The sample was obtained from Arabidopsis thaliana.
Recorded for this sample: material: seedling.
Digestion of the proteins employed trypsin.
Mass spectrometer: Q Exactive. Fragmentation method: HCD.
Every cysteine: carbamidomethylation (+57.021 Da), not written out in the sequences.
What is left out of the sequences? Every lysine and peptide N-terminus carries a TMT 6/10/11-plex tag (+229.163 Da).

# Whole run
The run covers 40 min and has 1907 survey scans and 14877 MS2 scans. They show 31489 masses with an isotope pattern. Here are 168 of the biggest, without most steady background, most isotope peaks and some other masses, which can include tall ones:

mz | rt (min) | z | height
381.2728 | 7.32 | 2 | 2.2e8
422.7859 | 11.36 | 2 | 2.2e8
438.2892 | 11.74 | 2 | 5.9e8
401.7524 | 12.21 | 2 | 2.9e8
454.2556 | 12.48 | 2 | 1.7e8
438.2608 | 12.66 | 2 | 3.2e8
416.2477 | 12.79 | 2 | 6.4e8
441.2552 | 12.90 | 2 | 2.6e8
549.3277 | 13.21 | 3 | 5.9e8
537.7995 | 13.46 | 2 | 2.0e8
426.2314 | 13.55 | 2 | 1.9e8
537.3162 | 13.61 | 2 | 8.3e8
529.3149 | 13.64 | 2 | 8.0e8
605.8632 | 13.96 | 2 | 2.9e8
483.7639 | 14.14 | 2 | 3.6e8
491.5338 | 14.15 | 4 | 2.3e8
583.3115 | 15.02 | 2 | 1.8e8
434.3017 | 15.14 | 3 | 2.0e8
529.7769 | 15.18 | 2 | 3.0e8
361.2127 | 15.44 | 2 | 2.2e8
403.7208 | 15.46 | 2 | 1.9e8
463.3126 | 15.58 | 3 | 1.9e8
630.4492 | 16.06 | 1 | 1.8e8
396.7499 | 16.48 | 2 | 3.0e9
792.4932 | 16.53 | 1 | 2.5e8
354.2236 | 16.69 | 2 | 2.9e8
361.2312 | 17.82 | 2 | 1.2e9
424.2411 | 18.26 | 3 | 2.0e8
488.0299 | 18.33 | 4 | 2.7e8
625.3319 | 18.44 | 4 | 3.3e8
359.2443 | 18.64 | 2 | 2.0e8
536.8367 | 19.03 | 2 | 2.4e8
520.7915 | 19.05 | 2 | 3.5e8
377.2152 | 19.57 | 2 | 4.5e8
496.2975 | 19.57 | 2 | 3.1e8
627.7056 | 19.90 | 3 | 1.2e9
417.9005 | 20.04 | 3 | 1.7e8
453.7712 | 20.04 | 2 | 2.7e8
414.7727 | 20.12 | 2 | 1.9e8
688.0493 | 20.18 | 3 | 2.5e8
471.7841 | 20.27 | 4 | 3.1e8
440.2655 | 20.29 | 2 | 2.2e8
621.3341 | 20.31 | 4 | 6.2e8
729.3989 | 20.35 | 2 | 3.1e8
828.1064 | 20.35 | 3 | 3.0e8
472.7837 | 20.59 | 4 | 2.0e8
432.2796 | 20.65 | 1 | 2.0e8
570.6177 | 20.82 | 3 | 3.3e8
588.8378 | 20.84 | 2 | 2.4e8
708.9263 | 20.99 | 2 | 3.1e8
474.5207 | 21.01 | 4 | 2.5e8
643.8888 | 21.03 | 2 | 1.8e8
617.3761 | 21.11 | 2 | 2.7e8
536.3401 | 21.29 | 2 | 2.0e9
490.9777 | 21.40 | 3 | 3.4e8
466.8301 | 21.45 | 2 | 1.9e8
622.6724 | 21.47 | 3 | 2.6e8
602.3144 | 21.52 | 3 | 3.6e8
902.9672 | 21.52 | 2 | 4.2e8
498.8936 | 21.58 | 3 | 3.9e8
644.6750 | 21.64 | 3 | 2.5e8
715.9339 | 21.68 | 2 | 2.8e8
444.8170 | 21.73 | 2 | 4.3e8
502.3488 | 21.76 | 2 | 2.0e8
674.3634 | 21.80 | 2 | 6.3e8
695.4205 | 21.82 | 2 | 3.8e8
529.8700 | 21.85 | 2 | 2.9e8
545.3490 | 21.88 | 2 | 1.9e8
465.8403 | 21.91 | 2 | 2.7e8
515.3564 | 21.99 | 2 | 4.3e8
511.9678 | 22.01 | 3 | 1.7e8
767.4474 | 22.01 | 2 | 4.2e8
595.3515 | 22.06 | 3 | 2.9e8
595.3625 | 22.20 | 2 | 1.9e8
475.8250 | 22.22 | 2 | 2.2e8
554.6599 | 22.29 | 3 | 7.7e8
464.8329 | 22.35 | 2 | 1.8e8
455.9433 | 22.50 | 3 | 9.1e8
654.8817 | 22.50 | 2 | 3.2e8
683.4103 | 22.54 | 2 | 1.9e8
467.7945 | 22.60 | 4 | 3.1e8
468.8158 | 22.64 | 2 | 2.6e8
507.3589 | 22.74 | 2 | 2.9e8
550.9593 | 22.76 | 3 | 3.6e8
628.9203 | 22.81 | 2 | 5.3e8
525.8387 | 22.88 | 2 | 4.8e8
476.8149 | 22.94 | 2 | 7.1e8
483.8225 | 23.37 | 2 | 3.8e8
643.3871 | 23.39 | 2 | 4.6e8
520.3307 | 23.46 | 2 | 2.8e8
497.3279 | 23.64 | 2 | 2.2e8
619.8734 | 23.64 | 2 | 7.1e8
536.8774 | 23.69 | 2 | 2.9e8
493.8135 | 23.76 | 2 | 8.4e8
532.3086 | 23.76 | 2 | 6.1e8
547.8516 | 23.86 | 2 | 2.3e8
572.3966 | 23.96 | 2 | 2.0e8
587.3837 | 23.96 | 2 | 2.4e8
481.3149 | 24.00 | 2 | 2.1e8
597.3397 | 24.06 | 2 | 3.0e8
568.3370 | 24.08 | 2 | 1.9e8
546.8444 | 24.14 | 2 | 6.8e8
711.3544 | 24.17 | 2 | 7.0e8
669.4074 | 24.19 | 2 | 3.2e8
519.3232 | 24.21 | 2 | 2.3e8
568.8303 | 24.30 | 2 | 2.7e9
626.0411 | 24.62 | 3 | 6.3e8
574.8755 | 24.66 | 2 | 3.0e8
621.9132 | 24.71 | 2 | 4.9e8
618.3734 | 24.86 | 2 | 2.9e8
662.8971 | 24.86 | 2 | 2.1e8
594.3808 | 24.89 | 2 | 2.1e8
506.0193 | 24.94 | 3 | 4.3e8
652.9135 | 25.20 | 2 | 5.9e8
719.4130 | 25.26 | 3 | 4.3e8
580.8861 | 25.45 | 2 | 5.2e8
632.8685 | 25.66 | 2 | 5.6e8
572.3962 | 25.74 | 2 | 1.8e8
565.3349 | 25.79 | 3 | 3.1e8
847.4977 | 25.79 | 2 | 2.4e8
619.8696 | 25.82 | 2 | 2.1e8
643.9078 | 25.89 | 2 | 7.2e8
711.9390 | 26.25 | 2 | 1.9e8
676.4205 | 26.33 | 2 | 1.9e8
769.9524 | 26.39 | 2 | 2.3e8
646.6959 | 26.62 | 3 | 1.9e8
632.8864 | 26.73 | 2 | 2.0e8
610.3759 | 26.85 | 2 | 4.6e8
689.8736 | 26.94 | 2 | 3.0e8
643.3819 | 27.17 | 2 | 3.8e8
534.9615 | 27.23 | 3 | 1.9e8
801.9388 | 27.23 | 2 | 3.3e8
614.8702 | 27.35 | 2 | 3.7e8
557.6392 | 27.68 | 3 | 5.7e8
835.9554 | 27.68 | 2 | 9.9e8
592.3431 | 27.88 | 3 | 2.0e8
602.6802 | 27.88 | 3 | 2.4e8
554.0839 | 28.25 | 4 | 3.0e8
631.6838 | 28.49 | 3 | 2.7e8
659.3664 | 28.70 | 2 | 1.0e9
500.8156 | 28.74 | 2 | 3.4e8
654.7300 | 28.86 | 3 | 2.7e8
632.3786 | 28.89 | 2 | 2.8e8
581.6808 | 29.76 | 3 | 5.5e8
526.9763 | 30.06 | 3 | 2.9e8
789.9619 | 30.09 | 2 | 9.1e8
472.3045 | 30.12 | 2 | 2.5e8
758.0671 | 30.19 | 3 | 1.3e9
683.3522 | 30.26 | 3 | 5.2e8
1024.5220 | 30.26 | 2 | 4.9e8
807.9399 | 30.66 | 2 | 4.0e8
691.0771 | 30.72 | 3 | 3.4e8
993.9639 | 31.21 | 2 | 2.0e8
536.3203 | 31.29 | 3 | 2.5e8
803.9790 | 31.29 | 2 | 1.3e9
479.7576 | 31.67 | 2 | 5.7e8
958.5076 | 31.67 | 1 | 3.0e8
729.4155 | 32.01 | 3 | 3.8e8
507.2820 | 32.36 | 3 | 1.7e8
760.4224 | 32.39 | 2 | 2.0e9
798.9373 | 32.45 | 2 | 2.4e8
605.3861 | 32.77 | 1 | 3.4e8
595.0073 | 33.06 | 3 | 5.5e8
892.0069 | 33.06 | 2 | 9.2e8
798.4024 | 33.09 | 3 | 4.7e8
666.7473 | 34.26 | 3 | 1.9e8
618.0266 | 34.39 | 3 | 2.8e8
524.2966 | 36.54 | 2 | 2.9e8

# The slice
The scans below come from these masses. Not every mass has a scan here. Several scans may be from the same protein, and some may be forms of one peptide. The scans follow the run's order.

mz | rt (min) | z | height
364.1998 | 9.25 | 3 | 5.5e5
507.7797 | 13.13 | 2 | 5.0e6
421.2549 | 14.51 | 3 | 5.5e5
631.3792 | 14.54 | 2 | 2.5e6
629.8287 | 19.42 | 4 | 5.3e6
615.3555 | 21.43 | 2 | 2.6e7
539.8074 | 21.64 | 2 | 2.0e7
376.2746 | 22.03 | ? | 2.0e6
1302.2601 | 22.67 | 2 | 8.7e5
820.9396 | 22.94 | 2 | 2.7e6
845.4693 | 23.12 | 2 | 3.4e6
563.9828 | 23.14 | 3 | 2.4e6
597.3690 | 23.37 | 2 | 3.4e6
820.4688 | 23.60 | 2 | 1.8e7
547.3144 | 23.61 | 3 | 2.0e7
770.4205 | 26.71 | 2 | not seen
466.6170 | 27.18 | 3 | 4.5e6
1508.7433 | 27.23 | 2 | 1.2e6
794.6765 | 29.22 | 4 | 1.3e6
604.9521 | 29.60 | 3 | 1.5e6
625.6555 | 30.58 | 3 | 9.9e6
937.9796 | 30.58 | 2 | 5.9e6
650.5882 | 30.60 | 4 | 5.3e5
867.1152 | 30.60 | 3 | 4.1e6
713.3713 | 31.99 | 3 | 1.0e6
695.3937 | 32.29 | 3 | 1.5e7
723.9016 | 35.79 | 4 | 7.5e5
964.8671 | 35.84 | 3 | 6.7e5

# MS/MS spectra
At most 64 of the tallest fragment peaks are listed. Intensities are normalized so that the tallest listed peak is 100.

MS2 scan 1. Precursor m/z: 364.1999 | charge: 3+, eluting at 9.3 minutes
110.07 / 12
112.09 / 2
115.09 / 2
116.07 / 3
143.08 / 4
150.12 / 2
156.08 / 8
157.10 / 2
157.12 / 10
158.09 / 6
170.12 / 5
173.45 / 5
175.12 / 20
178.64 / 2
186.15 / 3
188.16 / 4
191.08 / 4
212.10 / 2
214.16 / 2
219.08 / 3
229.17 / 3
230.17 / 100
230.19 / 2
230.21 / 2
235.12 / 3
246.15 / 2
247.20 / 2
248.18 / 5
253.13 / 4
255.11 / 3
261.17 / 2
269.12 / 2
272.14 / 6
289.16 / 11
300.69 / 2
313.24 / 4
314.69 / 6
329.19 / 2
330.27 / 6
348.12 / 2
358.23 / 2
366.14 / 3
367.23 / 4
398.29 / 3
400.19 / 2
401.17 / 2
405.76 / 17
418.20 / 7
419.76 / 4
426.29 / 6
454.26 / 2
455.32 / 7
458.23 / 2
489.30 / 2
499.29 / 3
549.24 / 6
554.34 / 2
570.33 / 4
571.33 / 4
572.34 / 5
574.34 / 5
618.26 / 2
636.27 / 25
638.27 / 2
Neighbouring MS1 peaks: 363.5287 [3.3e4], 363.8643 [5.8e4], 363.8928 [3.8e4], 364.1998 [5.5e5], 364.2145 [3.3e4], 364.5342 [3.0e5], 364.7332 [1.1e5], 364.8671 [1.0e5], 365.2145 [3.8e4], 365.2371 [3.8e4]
Peaks accounted for: nothing assigned
Sequence: unassigned

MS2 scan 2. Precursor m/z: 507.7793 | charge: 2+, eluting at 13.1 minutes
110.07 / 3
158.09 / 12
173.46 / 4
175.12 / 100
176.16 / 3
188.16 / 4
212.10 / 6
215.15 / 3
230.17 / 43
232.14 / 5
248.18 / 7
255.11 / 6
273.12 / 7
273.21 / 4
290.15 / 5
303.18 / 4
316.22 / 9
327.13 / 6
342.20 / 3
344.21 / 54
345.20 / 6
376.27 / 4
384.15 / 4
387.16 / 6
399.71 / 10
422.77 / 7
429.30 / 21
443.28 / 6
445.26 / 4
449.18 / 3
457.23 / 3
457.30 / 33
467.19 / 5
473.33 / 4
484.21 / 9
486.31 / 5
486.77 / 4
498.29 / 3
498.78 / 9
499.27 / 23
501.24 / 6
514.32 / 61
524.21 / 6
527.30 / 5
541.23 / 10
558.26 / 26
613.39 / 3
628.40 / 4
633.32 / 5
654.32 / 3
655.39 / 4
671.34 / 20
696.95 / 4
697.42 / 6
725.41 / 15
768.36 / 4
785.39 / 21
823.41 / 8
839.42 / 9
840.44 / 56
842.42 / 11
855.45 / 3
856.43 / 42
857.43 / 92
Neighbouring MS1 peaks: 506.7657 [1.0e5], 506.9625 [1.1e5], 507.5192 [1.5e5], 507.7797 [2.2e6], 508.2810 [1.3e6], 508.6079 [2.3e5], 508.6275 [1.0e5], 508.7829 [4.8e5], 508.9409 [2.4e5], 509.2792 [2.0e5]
Peaks accounted for:
| m/z | ion |
|---|---|
| 175.12 | y1 |
| 290.15 | y2 |
| 501.24 | y4 |
| 558.26 | y5 |
| 671.34 | y6 |
| 344.21 | b1 |
| 457.30 | b2 |
| 514.32 | b3 |
| 725.41 | b5 |
| 840.44 | b6 |
| 158.09 | y1-NH3 |
| 273.12 | y2-NH3 |
| 387.16 | y3-NH3 |
| 484.21 | y4-NH3 |
| 541.23 | y5-NH3 |
| 654.32 | y6-NH3 |
| 823.41 | b6-NH3 |
| 316.22 | a1 |
| 429.30 | a2 |
| 697.42 | a5 |
| 498.78 | prec-H2O 2+ |
| 499.27 | prec-NH3 2+ |
| 212.10 | int(PN) |
| 327.13 | int(PND) |
| 384.15 | int(GPND) |
| 230.17 | tag ion |
Sequence: NIGPNDR (98%)
Source protein: Ubiquitin C-terminal hydrolase 12 (UBP12, Q9FPT1) (or a close relative)

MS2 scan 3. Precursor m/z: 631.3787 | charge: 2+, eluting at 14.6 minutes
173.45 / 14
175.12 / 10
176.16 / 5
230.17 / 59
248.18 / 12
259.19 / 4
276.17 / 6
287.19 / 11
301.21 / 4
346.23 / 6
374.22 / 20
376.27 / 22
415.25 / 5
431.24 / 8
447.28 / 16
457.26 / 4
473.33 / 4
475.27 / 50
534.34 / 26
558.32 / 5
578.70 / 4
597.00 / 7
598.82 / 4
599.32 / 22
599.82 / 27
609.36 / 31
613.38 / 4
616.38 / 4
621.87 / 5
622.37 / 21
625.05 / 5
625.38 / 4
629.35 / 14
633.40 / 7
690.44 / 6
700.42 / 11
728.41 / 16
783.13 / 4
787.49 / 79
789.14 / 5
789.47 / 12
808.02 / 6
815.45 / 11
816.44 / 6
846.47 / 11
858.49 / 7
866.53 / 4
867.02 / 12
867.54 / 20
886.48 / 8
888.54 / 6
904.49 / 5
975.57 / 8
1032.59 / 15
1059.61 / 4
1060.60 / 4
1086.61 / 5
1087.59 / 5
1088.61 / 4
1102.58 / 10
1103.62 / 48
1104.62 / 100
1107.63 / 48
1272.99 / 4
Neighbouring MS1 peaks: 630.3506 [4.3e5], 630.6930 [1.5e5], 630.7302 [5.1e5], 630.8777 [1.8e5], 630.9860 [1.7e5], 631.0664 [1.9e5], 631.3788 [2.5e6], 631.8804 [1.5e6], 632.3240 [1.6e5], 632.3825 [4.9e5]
Peaks accounted for:
| m/z | ion |
|---|---|
| 376.27 | y1 |
| 534.34 | y3 |
| 633.40 | y4 |
| 690.44 | y5 |
| 787.49 | y6 |
| 888.54 | y7 |
| 975.57 | y8 |
| 287.19 | b1 |
| 374.22 | b2 |
| 475.27 | b3 |
| 629.35 | b5 |
| 728.41 | b6 |
| 815.45 | b7 |
| 886.48 | b8 |
| 616.38 | y4-NH3 |
| 457.26 | b3-H2O |
| 259.19 | a1 |
| 346.23 | a2 |
| 447.28 | a3 |
| 700.42 | a6 |
| 858.49 | a8 |
| 622.37 | prec-H2O 2+ |
| 230.17 | tag ion |
Sequence: GSTPGVSAK (99%)
Source protein: Vacuolar-sorting protein BRO1 (BRO1, F4HXZ1)

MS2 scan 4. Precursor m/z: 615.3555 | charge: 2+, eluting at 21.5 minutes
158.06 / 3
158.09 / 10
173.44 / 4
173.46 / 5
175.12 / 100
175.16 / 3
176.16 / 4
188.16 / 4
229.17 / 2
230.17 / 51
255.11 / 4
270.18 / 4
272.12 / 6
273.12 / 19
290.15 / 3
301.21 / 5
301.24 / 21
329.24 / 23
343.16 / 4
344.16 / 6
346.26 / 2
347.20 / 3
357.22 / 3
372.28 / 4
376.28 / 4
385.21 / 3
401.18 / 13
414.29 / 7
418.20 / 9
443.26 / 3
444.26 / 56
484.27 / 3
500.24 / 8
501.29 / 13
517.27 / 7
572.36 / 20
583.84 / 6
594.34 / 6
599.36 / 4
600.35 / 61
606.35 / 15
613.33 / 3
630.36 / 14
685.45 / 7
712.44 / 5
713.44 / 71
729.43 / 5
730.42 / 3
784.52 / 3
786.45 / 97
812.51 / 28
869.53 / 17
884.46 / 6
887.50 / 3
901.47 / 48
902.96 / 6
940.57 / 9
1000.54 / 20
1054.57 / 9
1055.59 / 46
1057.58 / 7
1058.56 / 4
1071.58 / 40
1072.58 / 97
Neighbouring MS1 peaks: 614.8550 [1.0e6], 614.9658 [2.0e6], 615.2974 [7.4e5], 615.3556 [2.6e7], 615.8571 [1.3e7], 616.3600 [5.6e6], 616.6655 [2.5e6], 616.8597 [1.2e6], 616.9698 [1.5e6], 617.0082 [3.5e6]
Peaks accounted for:
| m/z | ion |
|---|---|
| 175.12 | y1 |
| 290.15 | y2 |
| 418.20 | y4 |
| 517.27 | y5 |
| 630.36 | y6 |
| 729.43 | y7 |
| 786.45 | y8 |
| 901.47 | y9 |
| 329.24 | b1 |
| 444.26 | b2 |
| 501.29 | b3 |
| 600.35 | b4 |
| 713.44 | b5 |
| 812.51 | b6 |
| 869.53 | b7 |
| 940.57 | b8 |
| 1055.59 | b9 |
| 158.09 | y1-NH3 |
| 273.12 | y2-NH3 |
| 344.16 | y3-NH3 |
| 401.18 | y4-NH3 |
| 500.24 | y5-NH3 |
| 613.33 | y6-NH3 |
| 301.24 | a1 |
| 572.36 | a4 |
| 685.45 | a5 |
| 784.52 | a6 |
| 606.35 | prec-H2O 2+ |
| 270.18 | int(GVI) |
| 272.12 | int(DGV) |
| 343.16 | int(VGAD) |
| 385.21 | int(DGVI) |
| 230.17 | tag ion |
Sequence: VDGVIVGADR (99%)
Source protein: Methylthioribose-1-phosphate isomerase (At2g05830, Q9ZUG4)

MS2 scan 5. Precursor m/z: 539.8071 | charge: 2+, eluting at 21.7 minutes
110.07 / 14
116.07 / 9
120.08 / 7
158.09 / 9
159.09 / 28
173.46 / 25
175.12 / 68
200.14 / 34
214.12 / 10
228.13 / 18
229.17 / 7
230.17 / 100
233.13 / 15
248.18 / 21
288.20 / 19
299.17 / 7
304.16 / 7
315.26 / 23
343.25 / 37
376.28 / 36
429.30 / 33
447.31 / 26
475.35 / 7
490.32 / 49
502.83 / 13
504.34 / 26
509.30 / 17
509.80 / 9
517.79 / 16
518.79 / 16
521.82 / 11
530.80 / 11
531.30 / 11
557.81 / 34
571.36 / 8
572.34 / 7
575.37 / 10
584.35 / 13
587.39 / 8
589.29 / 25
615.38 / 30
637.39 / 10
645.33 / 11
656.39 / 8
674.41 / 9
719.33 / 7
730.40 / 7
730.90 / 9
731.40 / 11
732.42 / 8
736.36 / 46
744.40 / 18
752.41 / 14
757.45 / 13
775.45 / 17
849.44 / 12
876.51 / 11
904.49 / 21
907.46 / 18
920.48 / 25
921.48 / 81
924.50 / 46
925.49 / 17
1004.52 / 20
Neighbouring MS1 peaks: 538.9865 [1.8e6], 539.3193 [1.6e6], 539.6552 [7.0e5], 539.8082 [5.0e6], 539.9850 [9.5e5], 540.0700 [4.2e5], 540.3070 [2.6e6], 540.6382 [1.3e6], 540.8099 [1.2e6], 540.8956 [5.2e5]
Peaks accounted for:
| m/z | ion |
|---|---|
| 175.12 | y1 |
| 304.16 | y2 |
| 589.29 | y5 |
| 736.36 | y6 |
| 343.25 | b1 |
| 490.32 | b2 |
| 674.41 | b4 |
| 775.45 | b5 |
| 904.49 | b6 |
| 158.09 | y1-NH3 |
| 719.33 | y6-NH3 |
| 656.39 | b4-H2O |
| 757.45 | b5-H2O |
| 315.26 | a1 |
| 876.51 | a6 |
| 530.80 | prec-H2O 2+ |
| 120.08 | imm(F) |
| 230.17 | tag ion |
| 531.30 | prec-H2O 2+ iso1 |
Sequence: IFPSTER (99%)
Source protein: Ubiquitin C-terminal hydrolase 12 (UBP12, Q9FPT1) (or a close relative)

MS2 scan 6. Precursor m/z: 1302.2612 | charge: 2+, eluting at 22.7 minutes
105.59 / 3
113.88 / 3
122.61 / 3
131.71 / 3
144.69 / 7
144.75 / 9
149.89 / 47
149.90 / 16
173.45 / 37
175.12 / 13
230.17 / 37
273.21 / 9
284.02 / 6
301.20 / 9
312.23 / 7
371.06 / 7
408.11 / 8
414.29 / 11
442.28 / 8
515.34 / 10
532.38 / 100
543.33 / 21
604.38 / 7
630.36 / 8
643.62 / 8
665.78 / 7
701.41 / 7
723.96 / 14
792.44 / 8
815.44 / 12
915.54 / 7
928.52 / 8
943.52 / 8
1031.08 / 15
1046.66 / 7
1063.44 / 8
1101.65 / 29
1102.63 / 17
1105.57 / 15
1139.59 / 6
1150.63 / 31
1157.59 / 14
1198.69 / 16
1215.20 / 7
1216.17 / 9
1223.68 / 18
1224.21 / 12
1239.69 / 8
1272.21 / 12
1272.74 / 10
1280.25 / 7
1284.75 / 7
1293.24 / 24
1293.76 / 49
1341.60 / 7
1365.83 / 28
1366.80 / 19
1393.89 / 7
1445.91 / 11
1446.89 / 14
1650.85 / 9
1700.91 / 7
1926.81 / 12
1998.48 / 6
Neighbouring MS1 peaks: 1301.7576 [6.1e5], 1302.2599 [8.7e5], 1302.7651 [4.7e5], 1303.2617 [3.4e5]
Peaks accounted for: nothing assigned
Sequence: unassigned

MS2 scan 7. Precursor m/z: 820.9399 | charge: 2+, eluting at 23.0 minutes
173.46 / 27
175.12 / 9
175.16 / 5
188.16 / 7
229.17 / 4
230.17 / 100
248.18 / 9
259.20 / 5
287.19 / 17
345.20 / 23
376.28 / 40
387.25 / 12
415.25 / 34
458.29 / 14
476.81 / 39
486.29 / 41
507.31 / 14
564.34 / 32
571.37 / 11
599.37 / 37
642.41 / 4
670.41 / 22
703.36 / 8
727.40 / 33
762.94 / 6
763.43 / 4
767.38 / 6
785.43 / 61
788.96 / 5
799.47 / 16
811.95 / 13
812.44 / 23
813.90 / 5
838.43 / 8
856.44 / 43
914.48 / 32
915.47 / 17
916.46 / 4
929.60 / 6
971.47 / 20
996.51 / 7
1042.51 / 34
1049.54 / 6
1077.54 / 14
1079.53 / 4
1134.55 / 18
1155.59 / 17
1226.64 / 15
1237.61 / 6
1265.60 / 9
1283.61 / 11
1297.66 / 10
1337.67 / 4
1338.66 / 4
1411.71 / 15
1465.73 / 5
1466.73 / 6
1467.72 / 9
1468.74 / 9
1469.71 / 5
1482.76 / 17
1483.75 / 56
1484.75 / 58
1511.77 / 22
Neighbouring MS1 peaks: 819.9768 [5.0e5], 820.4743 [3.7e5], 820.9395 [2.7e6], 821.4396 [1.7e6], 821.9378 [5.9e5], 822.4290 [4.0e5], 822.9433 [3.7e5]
Peaks accounted for:
| m/z | ion |
|---|---|
| 376.28 | y1 |
| 507.31 | y2 |
| 564.34 | y3 |
| 727.40 | y4 |
| 856.44 | y5 |
| 971.47 | y6 |
| 1042.51 | y7 |
| 1155.59 | y8 |
| 1226.64 | y9 |
| 287.19 | b1 |
| 415.25 | b2 |
| 486.29 | b3 |
| 599.37 | b4 |
| 670.41 | b5 |
| 785.43 | b6 |
| 914.48 | b7 |
| 1077.54 | b8 |
| 1134.55 | b9 |
| 1265.60 | b10 |
| 838.43 | y5-H2O |
| 1337.67 | y10-NH3 |
| 259.20 | a1 |
| 387.25 | a2 |
| 458.29 | a3 |
| 571.37 | a4 |
| 642.41 | a5 |
| 1049.54 | a8 |
| 1237.61 | a10 |
| 230.17 | tag ion |
Sequence: GQALADEYGMK (99%)
Source protein: Ras-related protein RABE1a (RABE1A, O24466)

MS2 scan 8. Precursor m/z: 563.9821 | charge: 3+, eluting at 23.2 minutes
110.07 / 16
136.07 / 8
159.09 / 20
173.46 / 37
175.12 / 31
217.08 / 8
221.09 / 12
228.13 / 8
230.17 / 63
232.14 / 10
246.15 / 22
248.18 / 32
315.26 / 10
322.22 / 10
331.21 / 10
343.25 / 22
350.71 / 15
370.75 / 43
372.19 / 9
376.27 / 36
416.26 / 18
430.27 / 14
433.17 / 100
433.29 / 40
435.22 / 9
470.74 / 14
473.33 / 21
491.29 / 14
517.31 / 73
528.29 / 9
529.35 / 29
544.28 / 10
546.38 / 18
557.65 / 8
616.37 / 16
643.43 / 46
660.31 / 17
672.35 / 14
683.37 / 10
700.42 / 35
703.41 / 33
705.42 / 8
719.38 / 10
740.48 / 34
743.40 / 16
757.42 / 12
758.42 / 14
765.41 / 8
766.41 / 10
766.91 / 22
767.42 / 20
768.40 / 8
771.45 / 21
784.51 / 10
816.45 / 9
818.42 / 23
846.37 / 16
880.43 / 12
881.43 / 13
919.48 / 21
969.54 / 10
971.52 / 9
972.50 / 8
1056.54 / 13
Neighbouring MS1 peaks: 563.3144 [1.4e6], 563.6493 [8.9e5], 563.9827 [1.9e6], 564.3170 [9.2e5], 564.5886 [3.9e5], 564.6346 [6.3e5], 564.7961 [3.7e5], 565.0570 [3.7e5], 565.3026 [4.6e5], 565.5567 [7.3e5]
Peaks accounted for:
| m/z | ion |
|---|---|
| 175.12 | y1 |
| 232.14 | y2 |
| 331.21 | y3 |
| 430.27 | y4 |
| 517.31 | y5 |
| 616.37 | y6 |
| 703.41 | y7 |
| 818.42 | y8 |
| 919.48 | y9 |
| 416.26 | b2 |
| 529.35 | b3 |
| 700.42 | b5 |
| 771.45 | b6 |
| 972.50 | y10-H2O |
| 1056.54 | b9-H2O |
| 230.17 | tag ion |
Sequence: SVLNGATDSVSVVGR (99%)
Source protein: ATP phosphoribosyltransferase 2, chloroplastic (HISN1B, Q8GSJ1)

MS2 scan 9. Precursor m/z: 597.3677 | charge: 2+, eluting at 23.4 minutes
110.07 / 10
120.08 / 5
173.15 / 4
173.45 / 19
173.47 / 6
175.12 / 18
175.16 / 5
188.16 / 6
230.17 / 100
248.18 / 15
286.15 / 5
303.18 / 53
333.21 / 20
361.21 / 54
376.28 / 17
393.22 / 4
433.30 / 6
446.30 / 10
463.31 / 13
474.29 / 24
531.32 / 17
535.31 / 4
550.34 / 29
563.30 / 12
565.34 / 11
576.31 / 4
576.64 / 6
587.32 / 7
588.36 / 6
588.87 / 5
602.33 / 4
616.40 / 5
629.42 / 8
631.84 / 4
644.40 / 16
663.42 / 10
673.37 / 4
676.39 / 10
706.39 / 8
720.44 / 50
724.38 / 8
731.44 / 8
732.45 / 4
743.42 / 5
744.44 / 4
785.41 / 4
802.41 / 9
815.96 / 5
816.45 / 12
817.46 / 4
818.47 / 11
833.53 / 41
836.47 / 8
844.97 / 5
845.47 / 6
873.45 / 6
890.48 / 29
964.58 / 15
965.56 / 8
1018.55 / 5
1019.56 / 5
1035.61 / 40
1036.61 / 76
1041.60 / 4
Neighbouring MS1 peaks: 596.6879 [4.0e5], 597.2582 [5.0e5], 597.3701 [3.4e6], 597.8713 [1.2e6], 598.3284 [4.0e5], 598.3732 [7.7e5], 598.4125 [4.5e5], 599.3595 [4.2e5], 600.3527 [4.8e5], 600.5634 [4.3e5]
Peaks accounted for:
| m/z | ion |
|---|---|
| 376.28 | y1 |
| 463.31 | y2 |
| 550.34 | y3 |
| 663.42 | y4 |
| 720.44 | y5 |
| 833.53 | y6 |
| 361.21 | b1 |
| 474.29 | b2 |
| 531.32 | b3 |
| 644.40 | b4 |
| 731.44 | b5 |
| 818.47 | b6 |
| 333.21 | a1 |
| 446.30 | a2 |
| 588.36 | prec-H2O 2+ |
| 230.17 | tag ion |
Sequence: MIGLSSK (99%)
Source protein: ATPase GET3D, chloroplastic (GET3D, Q6DYE4)

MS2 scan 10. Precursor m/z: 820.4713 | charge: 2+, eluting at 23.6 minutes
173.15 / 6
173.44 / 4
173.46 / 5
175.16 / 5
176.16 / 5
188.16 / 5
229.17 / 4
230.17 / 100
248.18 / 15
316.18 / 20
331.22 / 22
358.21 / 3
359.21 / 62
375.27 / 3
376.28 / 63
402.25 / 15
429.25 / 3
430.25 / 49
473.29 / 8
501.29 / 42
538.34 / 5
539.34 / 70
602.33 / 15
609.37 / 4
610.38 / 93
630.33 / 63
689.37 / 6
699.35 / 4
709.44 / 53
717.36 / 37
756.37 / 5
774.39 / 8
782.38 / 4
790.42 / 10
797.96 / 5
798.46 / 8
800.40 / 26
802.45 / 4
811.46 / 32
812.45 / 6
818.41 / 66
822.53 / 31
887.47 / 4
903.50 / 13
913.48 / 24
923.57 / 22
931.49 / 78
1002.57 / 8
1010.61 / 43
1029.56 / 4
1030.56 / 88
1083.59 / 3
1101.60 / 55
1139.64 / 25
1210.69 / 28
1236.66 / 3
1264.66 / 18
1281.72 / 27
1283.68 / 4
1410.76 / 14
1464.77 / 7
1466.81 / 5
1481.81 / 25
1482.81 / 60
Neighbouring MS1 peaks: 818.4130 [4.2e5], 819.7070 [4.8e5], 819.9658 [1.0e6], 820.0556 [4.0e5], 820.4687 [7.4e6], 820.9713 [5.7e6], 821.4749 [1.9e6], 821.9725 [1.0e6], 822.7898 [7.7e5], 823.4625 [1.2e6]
Peaks accounted for:
| m/z | ion |
|---|---|
| 376.28 | y1 |
| 539.34 | y2 |
| 610.38 | y3 |
| 709.44 | y4 |
| 822.53 | y5 |
| 923.57 | y6 |
| 1010.61 | y7 |
| 1139.64 | y8 |
| 1210.69 | y9 |
| 1281.72 | y10 |
| 359.21 | b1 |
| 430.25 | b2 |
| 501.29 | b3 |
| 630.33 | b4 |
| 717.36 | b5 |
| 818.41 | b6 |
| 931.49 | b7 |
| 1030.56 | b8 |
| 1101.60 | b9 |
| 1264.66 | b10 |
| 699.35 | b5-H2O |
| 800.40 | b6-H2O |
| 913.48 | b7-H2O |
| 1083.59 | b9-H2O |
| 331.22 | a1 |
| 402.25 | a2 |
| 473.29 | a3 |
| 602.33 | a4 |
| 689.37 | a5 |
| 790.42 | a6 |
| 903.50 | a7 |
| 1002.57 | a8 |
| 1236.66 | a10 |
| 811.46 | prec-H2O 2+ |
| 230.17 | tag ion |
Sequence: EAAESTLVAYK (99%)
Source protein: 14-3-3-like protein GF14 psi (GRF3, P42644) (or a close relative)

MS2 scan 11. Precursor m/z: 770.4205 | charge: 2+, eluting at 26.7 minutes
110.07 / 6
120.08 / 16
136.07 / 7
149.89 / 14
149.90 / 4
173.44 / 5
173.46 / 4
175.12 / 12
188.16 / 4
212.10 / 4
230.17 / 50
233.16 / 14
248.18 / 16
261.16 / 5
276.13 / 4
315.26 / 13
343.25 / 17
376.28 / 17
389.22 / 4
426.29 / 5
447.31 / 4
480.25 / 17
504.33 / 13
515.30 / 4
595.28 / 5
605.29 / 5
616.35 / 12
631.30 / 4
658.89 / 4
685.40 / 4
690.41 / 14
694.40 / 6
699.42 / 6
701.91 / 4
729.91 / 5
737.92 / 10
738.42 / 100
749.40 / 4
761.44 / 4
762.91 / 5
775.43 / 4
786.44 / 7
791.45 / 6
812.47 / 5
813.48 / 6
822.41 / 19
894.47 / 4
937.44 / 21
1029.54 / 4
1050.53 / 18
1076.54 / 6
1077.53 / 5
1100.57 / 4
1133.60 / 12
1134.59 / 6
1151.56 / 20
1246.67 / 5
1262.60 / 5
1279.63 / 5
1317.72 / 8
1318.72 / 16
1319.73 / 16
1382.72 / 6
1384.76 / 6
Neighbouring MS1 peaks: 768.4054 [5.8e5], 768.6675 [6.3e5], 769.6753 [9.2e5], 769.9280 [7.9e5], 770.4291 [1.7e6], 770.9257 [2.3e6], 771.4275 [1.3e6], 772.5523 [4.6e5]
Peaks accounted for:
| m/z | ion |
|---|---|
| 376.28 | y1 |
| 447.31 | y2 |
| 504.33 | y3 |
| 690.41 | y4 |
| 791.45 | y5 |
| 343.25 | b1 |
| 1029.54 | b7-CH4SO |
| 1100.57 | b8-CH4SO |
| 315.26 | a1 |
| 738.42 | prec-CH4SO 2+ |
| 230.17 | tag ion |
Sequence: LMM[+15.9949]QTWGAK (50%) or LM[+15.9949]MQTWGAK (40%)
Same sequence; the site is what is uncertain.
Source protein: tryptophan synthase (AXX17_At5g35860, A0A178UFQ0)

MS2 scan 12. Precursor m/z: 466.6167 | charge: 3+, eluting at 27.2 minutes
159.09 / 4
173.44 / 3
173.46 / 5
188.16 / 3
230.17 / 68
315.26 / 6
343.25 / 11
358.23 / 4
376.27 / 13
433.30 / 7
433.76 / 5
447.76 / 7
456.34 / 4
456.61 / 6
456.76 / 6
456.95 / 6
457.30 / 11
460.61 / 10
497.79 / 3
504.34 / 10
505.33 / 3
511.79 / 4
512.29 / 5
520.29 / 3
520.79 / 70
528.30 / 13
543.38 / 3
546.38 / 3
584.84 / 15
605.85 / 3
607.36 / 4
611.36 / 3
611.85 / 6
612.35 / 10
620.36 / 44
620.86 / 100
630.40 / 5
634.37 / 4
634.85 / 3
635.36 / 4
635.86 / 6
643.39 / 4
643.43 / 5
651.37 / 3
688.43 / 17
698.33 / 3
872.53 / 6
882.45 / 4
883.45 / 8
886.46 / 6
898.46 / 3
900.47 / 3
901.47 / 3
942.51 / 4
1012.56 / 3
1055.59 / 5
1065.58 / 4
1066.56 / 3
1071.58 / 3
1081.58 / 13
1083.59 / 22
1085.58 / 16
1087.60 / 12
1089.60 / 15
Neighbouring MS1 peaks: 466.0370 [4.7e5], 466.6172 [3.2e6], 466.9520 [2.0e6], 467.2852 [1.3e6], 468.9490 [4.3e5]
Peaks accounted for:
| m/z | ion |
|---|---|
| 376.27 | y1 |
| 504.34 | y2 |
| 942.51 | y6 |
| 1055.59 | y7 |
| 528.30 | y7 2+ |
| 343.25 | b1 |
| 456.34 | b2 |
| 543.38 | b3 |
| 630.40 | b4 |
| 315.26 | a1 |
| 460.61 | prec-H2O 3+ |
| 230.17 | tag ion |
Sequence: IISSIEQK and a sodium ion in place of a proton (+21.982 Da), position not fixed by the fragments (30%) or ILSSIEQK, carrying a sodium ion in place of a proton (+21.982 Da) at an undetermined site (10%) or none of these (60%)
The I/L forms fit the peaks equally well.
Source protein: 14-3-3-like protein GF14 psi (GRF3, P42644) (or a close relative), if the peptide is right

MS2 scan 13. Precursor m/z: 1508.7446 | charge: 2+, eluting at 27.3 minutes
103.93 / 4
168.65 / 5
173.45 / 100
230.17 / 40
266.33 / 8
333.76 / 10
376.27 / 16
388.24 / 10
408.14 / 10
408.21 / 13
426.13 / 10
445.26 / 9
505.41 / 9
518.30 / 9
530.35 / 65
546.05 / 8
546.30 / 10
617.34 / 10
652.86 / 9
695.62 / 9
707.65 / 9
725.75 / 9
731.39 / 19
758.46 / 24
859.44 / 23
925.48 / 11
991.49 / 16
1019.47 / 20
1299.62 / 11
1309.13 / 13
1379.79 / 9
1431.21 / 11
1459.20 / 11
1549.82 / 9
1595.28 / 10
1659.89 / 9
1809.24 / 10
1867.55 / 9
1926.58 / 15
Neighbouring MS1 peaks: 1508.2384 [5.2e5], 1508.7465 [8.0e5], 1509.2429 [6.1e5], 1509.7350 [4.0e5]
Peaks accounted for: nothing assigned
Sequence: no peptide assigned

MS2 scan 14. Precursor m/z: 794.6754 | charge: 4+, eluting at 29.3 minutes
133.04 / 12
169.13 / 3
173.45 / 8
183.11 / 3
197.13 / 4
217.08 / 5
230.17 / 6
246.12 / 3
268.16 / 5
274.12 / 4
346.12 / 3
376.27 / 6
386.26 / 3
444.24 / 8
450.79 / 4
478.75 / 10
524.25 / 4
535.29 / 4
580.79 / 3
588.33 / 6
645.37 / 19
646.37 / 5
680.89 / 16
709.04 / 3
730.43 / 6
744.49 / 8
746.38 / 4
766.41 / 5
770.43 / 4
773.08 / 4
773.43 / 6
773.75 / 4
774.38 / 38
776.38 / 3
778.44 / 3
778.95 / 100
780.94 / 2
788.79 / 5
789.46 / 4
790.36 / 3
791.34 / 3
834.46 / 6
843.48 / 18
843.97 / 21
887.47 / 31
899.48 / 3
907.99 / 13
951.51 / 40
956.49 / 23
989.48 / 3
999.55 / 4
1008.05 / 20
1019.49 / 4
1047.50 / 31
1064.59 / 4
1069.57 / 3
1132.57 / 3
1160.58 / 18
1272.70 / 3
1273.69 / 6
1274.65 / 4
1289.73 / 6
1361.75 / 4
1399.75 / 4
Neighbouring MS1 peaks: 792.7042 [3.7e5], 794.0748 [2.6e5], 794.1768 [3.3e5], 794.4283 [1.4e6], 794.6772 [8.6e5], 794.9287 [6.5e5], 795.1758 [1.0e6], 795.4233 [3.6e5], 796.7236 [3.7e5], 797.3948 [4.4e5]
Peaks accounted for: nothing assigned
Sequence: no confident match

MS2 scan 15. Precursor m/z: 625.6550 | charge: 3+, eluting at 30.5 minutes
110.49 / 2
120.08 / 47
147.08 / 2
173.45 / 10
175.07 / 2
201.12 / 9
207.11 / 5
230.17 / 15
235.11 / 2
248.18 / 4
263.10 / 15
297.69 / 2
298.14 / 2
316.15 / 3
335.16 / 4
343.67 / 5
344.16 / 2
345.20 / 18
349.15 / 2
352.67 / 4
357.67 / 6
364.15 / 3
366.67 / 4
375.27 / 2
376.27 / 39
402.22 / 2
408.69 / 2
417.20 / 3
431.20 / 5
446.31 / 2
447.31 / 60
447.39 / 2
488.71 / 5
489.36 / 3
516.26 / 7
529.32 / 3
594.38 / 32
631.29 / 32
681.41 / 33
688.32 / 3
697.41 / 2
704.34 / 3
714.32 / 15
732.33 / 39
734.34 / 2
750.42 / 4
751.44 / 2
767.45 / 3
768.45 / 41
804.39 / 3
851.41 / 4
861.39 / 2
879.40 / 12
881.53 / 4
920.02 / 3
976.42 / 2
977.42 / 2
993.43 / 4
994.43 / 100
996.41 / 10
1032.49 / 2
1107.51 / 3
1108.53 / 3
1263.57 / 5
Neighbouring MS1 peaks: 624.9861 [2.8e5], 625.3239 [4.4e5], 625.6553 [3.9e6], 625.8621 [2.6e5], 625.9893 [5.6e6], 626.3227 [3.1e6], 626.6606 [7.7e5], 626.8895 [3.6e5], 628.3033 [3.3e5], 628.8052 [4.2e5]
Peaks accounted for:
| m/z | ion |
|---|---|
| 376.27 | y1 |
| 447.31 | y2 |
| 594.38 | y3 |
| 297.69 | y3 2+ |
| 681.41 | y4 |
| 768.45 | y5 |
| 881.53 | y6 |
| 345.20 | b1 |
| 402.22 | b2 |
| 516.26 | b3 |
| 631.29 | b4 |
| 879.40 | b6 |
| 994.43 | b7 |
| 1107.51 | b8 |
| 714.32 | b5-H2O |
| 861.39 | b6-H2O |
| 976.42 | b7-H2O |
| 1263.57 | b10-H2O |
| 851.41 | a6 |
| 147.08 | int(SS-CO) |
| 175.07 | int(SS) |
| 201.12 | int(IS) |
| 207.11 | int(SF-CO) |
| 235.11 | int(SF) |
| 263.10 | int(FD) |
| 298.14 | int(DIS-H2O) |
| 316.15 | int(DIS) |
| 364.15 | int(DTF) |
| 120.08 | imm(F) |
| 230.17 | tag ion |
Sequence: N[+0.9840]GNDTFDISSFAK (99%)
Source protein: Methylthioribose-1-phosphate isomerase (At2g05830, Q9ZUG4)

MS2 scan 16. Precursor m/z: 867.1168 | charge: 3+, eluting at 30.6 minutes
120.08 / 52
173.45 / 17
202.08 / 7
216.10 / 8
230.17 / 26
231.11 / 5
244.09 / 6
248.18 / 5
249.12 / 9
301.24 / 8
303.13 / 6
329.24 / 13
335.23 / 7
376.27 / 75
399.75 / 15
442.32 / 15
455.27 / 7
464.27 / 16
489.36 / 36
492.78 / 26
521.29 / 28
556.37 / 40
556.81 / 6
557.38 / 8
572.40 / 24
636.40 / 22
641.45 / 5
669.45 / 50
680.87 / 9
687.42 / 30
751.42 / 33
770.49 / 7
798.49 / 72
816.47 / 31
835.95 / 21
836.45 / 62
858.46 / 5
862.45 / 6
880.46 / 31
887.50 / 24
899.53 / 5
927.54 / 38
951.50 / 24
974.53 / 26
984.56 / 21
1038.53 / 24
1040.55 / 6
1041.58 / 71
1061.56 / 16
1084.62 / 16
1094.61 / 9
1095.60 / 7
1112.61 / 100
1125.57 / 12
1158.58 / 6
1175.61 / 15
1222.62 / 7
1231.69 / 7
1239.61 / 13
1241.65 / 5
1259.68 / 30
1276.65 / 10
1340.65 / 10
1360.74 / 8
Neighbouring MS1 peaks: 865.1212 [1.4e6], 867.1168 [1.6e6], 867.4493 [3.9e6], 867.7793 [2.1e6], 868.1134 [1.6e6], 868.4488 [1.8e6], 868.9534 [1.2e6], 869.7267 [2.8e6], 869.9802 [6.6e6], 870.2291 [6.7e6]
Peaks accounted for:
| m/z | ion |
|---|---|
| 376.27 | y1 |
| 489.36 | y2 |
| 636.40 | y3 |
| 751.42 | y4 |
| 880.46 | y5 |
| 951.50 | y6 |
| 1038.53 | y7 |
| 1125.57 | y8 |
| 1239.61 | y9 |
| 1340.65 | y10 |
| 329.24 | b1 |
| 442.32 | b2 |
| 556.37 | b3 |
| 669.45 | b4 |
| 798.49 | b5 |
| 927.54 | b6 |
| 984.56 | b7 |
| 1041.58 | b8 |
| 1112.61 | b9 |
| 1259.68 | b10 |
| 1360.74 | b11 |
| 572.40 | y3-CH4SO |
| 687.42 | y4-CH4SO |
| 816.47 | y5-CH4SO |
| 862.45 | y5-H2O |
| 887.50 | y6-CH4SO |
| 974.53 | y7-CH4SO |
| 1061.56 | y8-CH4SO |
| 1175.61 | y9-CH4SO |
| 1276.65 | y10-CH4SO |
| 1094.61 | b9-H2O |
| 301.24 | a1 |
| 641.45 | a4 |
| 899.53 | a6 |
| 1084.62 | a9 |
| 1231.69 | a10 |
| 202.08 | int(NS) |
| 216.10 | int(TN) |
| 231.11 | int(FT-H2O) |
| 244.09 | int(EGG) |
| 249.12 | int(FT) |
| 303.13 | int(TNS) |
| 120.08 | imm(F) |
| 230.17 | tag ion |
Sequence: VLNLEEGGAFTNSSAEDM[+15.9949]LK (99%)
Source protein: Peroxiredoxin-2E, chloroplastic (PRXIIE, Q949U7)

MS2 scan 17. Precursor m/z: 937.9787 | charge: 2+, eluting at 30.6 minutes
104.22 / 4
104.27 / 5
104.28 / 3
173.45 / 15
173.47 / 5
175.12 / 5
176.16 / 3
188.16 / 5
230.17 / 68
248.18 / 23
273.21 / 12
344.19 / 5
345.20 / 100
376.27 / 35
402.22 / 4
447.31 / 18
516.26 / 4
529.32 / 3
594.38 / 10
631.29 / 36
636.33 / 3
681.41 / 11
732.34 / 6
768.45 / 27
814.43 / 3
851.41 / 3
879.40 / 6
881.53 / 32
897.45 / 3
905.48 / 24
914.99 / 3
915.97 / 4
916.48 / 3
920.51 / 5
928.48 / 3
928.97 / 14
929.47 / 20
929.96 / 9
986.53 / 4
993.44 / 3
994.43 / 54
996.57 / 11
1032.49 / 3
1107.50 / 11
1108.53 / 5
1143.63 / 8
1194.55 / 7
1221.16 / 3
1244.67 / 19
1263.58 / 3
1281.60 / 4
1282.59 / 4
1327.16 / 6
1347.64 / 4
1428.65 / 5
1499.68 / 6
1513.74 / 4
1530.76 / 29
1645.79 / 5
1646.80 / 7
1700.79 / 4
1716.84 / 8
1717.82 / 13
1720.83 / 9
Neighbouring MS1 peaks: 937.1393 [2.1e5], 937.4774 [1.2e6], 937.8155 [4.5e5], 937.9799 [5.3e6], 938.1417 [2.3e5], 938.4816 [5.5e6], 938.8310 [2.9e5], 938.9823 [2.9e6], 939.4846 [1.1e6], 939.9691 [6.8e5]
Same neutral mass as scan 15, at another charge and at about the same time. The peaks in common include scan 15's b7, b8, y1, y2, y3, y4, y5 and y6.
Peaks accounted for:
| m/z | ion |
|---|---|
| 376.27 | y1 |
| 447.31 | y2 |
| 594.38 | y3 |
| 681.41 | y4 |
| 768.45 | y5 |
| 881.53 | y6 |
| 996.57 | y7 |
| 1143.63 | y8 |
| 1244.67 | y9 |
| 1530.76 | y12 |
| 345.20 | b1 |
| 402.22 | b2 |
| 516.26 | b3 |
| 631.29 | b4 |
| 732.34 | b5 |
| 879.40 | b6 |
| 994.43 | b7 |
| 1107.50 | b8 |
| 1194.55 | b9 |
| 1428.65 | b11 |
| 1499.68 | b12 |
| 1513.74 | y12-NH3 |
| 1263.58 | b10-H2O |
| 851.41 | a6 |
| 928.97 | prec-H2O 2+ |
| 929.47 | prec-NH3 2+ |
| 230.17 | tag ion |
Sequence: N[+0.9840]GNDTFDISSFAK (99%)
Source protein: Methylthioribose-1-phosphate isomerase (At2g05830, Q9ZUG4)

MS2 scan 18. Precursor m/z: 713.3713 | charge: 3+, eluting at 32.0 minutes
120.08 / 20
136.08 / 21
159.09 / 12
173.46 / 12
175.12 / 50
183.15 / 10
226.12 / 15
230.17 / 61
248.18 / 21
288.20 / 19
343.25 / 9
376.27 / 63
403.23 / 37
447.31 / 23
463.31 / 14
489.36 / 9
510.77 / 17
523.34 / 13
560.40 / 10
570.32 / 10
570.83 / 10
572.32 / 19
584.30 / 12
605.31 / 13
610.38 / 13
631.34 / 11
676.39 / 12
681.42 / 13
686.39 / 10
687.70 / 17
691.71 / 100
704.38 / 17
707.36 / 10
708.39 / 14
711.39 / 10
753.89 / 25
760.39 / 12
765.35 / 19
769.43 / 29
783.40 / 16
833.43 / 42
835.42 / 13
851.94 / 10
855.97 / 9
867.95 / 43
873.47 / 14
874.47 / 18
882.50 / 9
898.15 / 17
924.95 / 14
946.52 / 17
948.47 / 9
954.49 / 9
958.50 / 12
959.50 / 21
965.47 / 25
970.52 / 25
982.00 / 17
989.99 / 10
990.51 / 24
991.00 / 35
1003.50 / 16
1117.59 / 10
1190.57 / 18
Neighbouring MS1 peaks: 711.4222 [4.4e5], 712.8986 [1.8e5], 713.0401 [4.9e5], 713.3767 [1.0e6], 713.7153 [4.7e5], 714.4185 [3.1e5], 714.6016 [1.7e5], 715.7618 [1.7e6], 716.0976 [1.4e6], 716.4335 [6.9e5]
Peaks accounted for:
| m/z | ion |
|---|---|
| 175.12 | y1 |
| 403.23 | y3 |
| 631.34 | y5 |
| 760.39 | y6 |
| 873.47 | y7 |
| 970.52 | y8 |
| 1117.59 | y9 |
| 783.40 | y12 2+ |
| 343.25 | b1 |
| 572.32 | b3 |
| 510.77 | b6 2+ |
| 584.30 | b7 2+ |
| 753.89 | b10 2+ |
| 867.95 | b12 2+ |
| 982.00 | b14 2+ |
| 711.39 | b4-NH3 |
| 874.47 | b5-NH3 |
| 1003.50 | b6-NH3 |
| 707.36 | prec-NH3 3+ |
| 120.08 | imm(F) |
| 136.08 | imm(Y) |
| 230.17 | tag ion |
Sequence: INDRYEFPLELDLDR isolated at M+1 (90%)
Source protein: Ubiquitin C-terminal hydrolase 12 (UBP12, Q9FPT1)

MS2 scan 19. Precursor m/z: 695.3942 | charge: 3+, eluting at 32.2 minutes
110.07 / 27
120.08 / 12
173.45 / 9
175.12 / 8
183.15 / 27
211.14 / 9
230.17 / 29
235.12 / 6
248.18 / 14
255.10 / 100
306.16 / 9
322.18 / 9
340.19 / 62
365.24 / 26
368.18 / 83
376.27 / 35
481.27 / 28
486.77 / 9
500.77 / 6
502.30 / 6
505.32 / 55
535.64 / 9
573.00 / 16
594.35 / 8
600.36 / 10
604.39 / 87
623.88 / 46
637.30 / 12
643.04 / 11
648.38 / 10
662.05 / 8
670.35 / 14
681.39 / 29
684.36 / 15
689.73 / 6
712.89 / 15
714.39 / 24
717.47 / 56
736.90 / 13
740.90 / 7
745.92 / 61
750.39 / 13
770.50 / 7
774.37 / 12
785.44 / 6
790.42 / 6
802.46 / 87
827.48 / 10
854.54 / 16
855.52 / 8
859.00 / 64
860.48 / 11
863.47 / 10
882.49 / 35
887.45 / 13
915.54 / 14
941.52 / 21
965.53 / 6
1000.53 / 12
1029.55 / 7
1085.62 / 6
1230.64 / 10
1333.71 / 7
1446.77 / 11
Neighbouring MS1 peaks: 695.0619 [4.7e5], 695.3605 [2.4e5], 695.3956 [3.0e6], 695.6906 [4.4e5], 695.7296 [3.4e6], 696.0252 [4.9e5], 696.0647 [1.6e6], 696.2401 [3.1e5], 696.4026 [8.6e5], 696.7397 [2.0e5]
Peaks accounted for:
| m/z | ion |
|---|---|
| 175.12 | y1 |
| 322.18 | y2 |
| 648.38 | y5 |
| 785.44 | y6 |
| 882.49 | y7 |
| 1029.55 | y8 |
| 863.47 | y14 2+ |
| 600.36 | b3 |
| 714.39 | b4 |
| 827.48 | b5 |
| 941.52 | b6 |
| 110.07 | imm(H) |
| 120.08 | imm(F) |
| 230.17 | tag ion |
Sequence: QLENLNLFPHNIVFR isolated at M+1 (90%)
Source protein: UDP-glycosyltransferase 79B2 (UGT79B2, Q9T080)

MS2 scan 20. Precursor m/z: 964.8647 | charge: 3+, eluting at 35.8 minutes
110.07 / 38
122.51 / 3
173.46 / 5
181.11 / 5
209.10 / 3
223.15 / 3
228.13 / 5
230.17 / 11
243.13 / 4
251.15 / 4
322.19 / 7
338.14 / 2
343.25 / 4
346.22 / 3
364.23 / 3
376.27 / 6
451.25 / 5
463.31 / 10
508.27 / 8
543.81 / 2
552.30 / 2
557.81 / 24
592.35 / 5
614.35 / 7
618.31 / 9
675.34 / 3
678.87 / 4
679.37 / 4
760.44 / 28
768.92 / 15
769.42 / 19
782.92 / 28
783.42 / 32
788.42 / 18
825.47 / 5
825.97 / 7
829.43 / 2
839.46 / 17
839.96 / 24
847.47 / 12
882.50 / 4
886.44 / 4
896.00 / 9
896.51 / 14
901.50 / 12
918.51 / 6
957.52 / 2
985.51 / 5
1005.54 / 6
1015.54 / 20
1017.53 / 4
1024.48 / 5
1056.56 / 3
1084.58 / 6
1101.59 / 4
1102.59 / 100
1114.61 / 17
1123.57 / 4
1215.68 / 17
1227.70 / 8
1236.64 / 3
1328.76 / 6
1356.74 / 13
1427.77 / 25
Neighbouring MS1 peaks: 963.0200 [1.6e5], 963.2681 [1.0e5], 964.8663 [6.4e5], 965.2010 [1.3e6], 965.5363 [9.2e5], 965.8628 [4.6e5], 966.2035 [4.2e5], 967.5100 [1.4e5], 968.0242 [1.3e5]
Peaks accounted for:
| m/z | ion |
|---|---|
| 376.27 | y1 |
| 463.31 | y2 |
| 592.35 | y3 |
| 760.44 | y5 |
| 847.47 | y6 |
| 918.51 | y7 |
| 1005.54 | y8 |
| 1102.59 | y9 |
| 1215.68 | y10 |
| 1328.76 | y11 |
| 343.25 | b1 |
| 618.31 | b3 |
| 675.34 | b4 |
| 788.42 | b5 |
| 901.50 | b6 |
| 1015.54 | b7 |
| 1114.61 | b8 |
| 1227.70 | b9 |
| 1356.74 | b10 |
| 1427.77 | b11 |
| 782.92 | b12 2+ |
| 839.46 | b13 2+ |
| 896.00 | b14 2+ |
| 223.15 | y2-H2O 2+ |
| 1084.58 | y9-H2O |
| 181.11 | int(AH-CO) |
| 209.10 | int(AH) |
| 228.13 | int(LN) |
| 243.13 | int(LE) |
| 251.15 | int(HL) |
| 322.19 | int(AHL) |
| 338.14 | int(EAH) |
| 364.23 | int(HLI) |
| 110.07 | imm(H) |
| 230.17 | tag ion |
| 783.42 | b12 2+ iso1 |
| 839.96 | b13 2+ iso1 |
| 896.51 | b14 2+ iso1 |
Sequence: ICDGILNVLEAHLIPSASPAESK (99%)
Source protein: 14-3-3-like protein GF14 psi (GRF3, P42644)

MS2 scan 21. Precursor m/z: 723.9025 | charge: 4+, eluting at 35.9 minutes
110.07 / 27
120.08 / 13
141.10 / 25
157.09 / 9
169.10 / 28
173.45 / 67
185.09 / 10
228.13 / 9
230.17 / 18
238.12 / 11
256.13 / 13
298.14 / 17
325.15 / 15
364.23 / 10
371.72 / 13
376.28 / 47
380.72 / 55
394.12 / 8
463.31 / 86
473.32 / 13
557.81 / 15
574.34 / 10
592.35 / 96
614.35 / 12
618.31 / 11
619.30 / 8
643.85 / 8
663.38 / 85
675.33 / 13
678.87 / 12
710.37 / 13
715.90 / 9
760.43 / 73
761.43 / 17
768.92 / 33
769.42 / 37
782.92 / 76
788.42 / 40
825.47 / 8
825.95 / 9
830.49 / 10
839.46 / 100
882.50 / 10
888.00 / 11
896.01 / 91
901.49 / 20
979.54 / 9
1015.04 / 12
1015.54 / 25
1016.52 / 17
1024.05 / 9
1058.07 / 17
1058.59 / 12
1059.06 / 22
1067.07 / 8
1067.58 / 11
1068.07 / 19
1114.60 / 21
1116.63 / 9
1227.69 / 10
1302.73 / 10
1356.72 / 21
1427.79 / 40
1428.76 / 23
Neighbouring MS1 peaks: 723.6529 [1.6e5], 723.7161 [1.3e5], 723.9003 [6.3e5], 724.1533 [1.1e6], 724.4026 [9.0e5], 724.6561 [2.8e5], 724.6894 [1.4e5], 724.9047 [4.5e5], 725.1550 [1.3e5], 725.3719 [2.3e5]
The same neutral mass as scan 20, at another charge and at about the same time. Shared peaks include scan 20's b11, b12 2+, b13 2+, b14 2+, y1, y2, y3 and y5.
Peaks accounted for:
| m/z | ion |
|---|---|
| 376.28 | y1 |
| 463.31 | y2 |
| 592.35 | y3 |
| 663.38 | y4 |
| 760.43 | y5 |
| 380.72 | y5 2+ |
| 768.92 | y13 2+ |
| 618.31 | b3 |
| 675.33 | b4 |
| 788.42 | b5 |
| 901.49 | b6 |
| 1015.54 | b7 |
| 1114.60 | b8 |
| 1227.69 | b9 |
| 1356.72 | b10 |
| 1427.79 | b11 |
| 782.92 | b12 2+ |
| 839.46 | b13 2+ |
| 896.01 | b14 2+ |
| 1067.07 | b18 2+ |
| 574.34 | y3-H2O |
| 371.72 | y5-H2O 2+ |
| 979.54 | b16-NH3 2+ |
| 1015.04 | b17-NH3 2+ |
| 1058.07 | b18-H2O 2+ |
| 1058.59 | b18-NH3 2+ |
| 141.10 | int(PA-CO) |
| 157.09 | int(PS-CO) |
| 169.10 | int(PA) |
| 185.09 | int(PS) |
| 228.13 | int(LN) |
| 238.12 | int(PSA-H2O) |
| 256.13 | int(PSA) |
| 298.14 | int(PAE) |
| 364.23 | int(HLI) |
| 110.07 | imm(H) |
| 230.17 | tag ion |
| 769.42 | y13 2+ iso1 |
| 1067.58 | b18 2+ iso1 |
Sequence: ICDGILNVLEAHLIPSASPAESK (99%)
Source protein: 14-3-3-like protein GF14 psi (GRF3, P42644)

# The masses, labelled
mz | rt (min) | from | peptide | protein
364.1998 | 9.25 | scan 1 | unlabelled | -
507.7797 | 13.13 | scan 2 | NIGPNDR | UBP12 (or a close relative)
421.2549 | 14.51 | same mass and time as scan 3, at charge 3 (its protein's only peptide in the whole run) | GSTPGVSAK | BRO1 (rests on one peptide)
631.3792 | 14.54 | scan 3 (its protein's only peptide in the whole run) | GSTPGVSAK | BRO1 (rests on one peptide)
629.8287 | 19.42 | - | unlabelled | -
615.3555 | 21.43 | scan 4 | VDGVIVGADR | At2g05830
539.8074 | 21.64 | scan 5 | IFPSTER | UBP12 (or a close relative)
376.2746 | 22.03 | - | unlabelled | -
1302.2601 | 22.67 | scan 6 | unlabelled | -
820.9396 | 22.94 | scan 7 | GQALADEYGMK | RABE1A
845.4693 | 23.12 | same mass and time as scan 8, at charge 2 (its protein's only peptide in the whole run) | SVLNGATDSVSVVGR | HISN1B (rests on one peptide)
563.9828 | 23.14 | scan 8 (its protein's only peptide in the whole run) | SVLNGATDSVSVVGR | HISN1B (rests on one peptide)
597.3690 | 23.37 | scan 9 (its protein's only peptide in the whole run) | MIGLSSK | GET3D (rests on one peptide)
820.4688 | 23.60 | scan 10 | EAAESTLVAYK | GRF3 (or a close relative)
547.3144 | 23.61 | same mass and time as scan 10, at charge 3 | EAAESTLVAYK | GRF3 (or a close relative)
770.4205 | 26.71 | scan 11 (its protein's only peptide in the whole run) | LMM[+15.9949]QTWGAK (site uncertain) | tryptophan synthase (A0A178UFQ0) (rests on one peptide)
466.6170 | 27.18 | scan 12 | IISSIEQK + a sodium ion in place of a proton (+21.982 Da) (site open) (only a guess) | GRF3 (or a close relative), if the peptide is right
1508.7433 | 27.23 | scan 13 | unlabelled | -
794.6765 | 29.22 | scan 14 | unlabelled | -
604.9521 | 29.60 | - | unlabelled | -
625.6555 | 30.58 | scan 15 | N[+0.9840]GNDTFDISSFAK | At2g05830
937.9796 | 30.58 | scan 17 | N[+0.9840]GNDTFDISSFAK | At2g05830
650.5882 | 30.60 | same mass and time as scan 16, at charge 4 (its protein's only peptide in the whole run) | VLNLEEGGAFTNSSAEDM[+15.9949]LK | PRXIIE (rests on one peptide)
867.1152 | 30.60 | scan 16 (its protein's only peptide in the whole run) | VLNLEEGGAFTNSSAEDM[+15.9949]LK | PRXIIE (rests on one peptide)
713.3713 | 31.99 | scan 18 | INDRYEFPLELDLDR isolated at M+1 | UBP12
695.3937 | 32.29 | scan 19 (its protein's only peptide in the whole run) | QLENLNLFPHNIVFR isolated at M+1 | UGT79B2 (rests on one peptide)
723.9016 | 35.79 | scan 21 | ICDGILNVLEAHLIPSASPAESK | GRF3
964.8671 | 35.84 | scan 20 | ICDGILNVLEAHLIPSASPAESK | GRF3

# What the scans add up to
- Scans 2, 5 and 18: 3 peptides of Ubiquitin C-terminal hydrolase 12 (UBP12, Q9FPT1). These scans cover residues 407-421, 961-967 and 989-995 of its 1116 residues. 2 of the peptides could also come from a close relative.
- Scans 4, 15 and 17: 2 peptides of Methylthioribose-1-phosphate isomerase (At2g05830, Q9ZUG4). These scans cover residues 245-254 and 354-366 of its 374 residues.
- Scans 10, 20 and 21: 2 peptides of 14-3-3-like protein GF14 psi (GRF3, P42644). These scans cover residues 98-120 and 145-155 of its 255 residues. 1 of the peptides could also come from a close relative. Scan 12 may belong here too.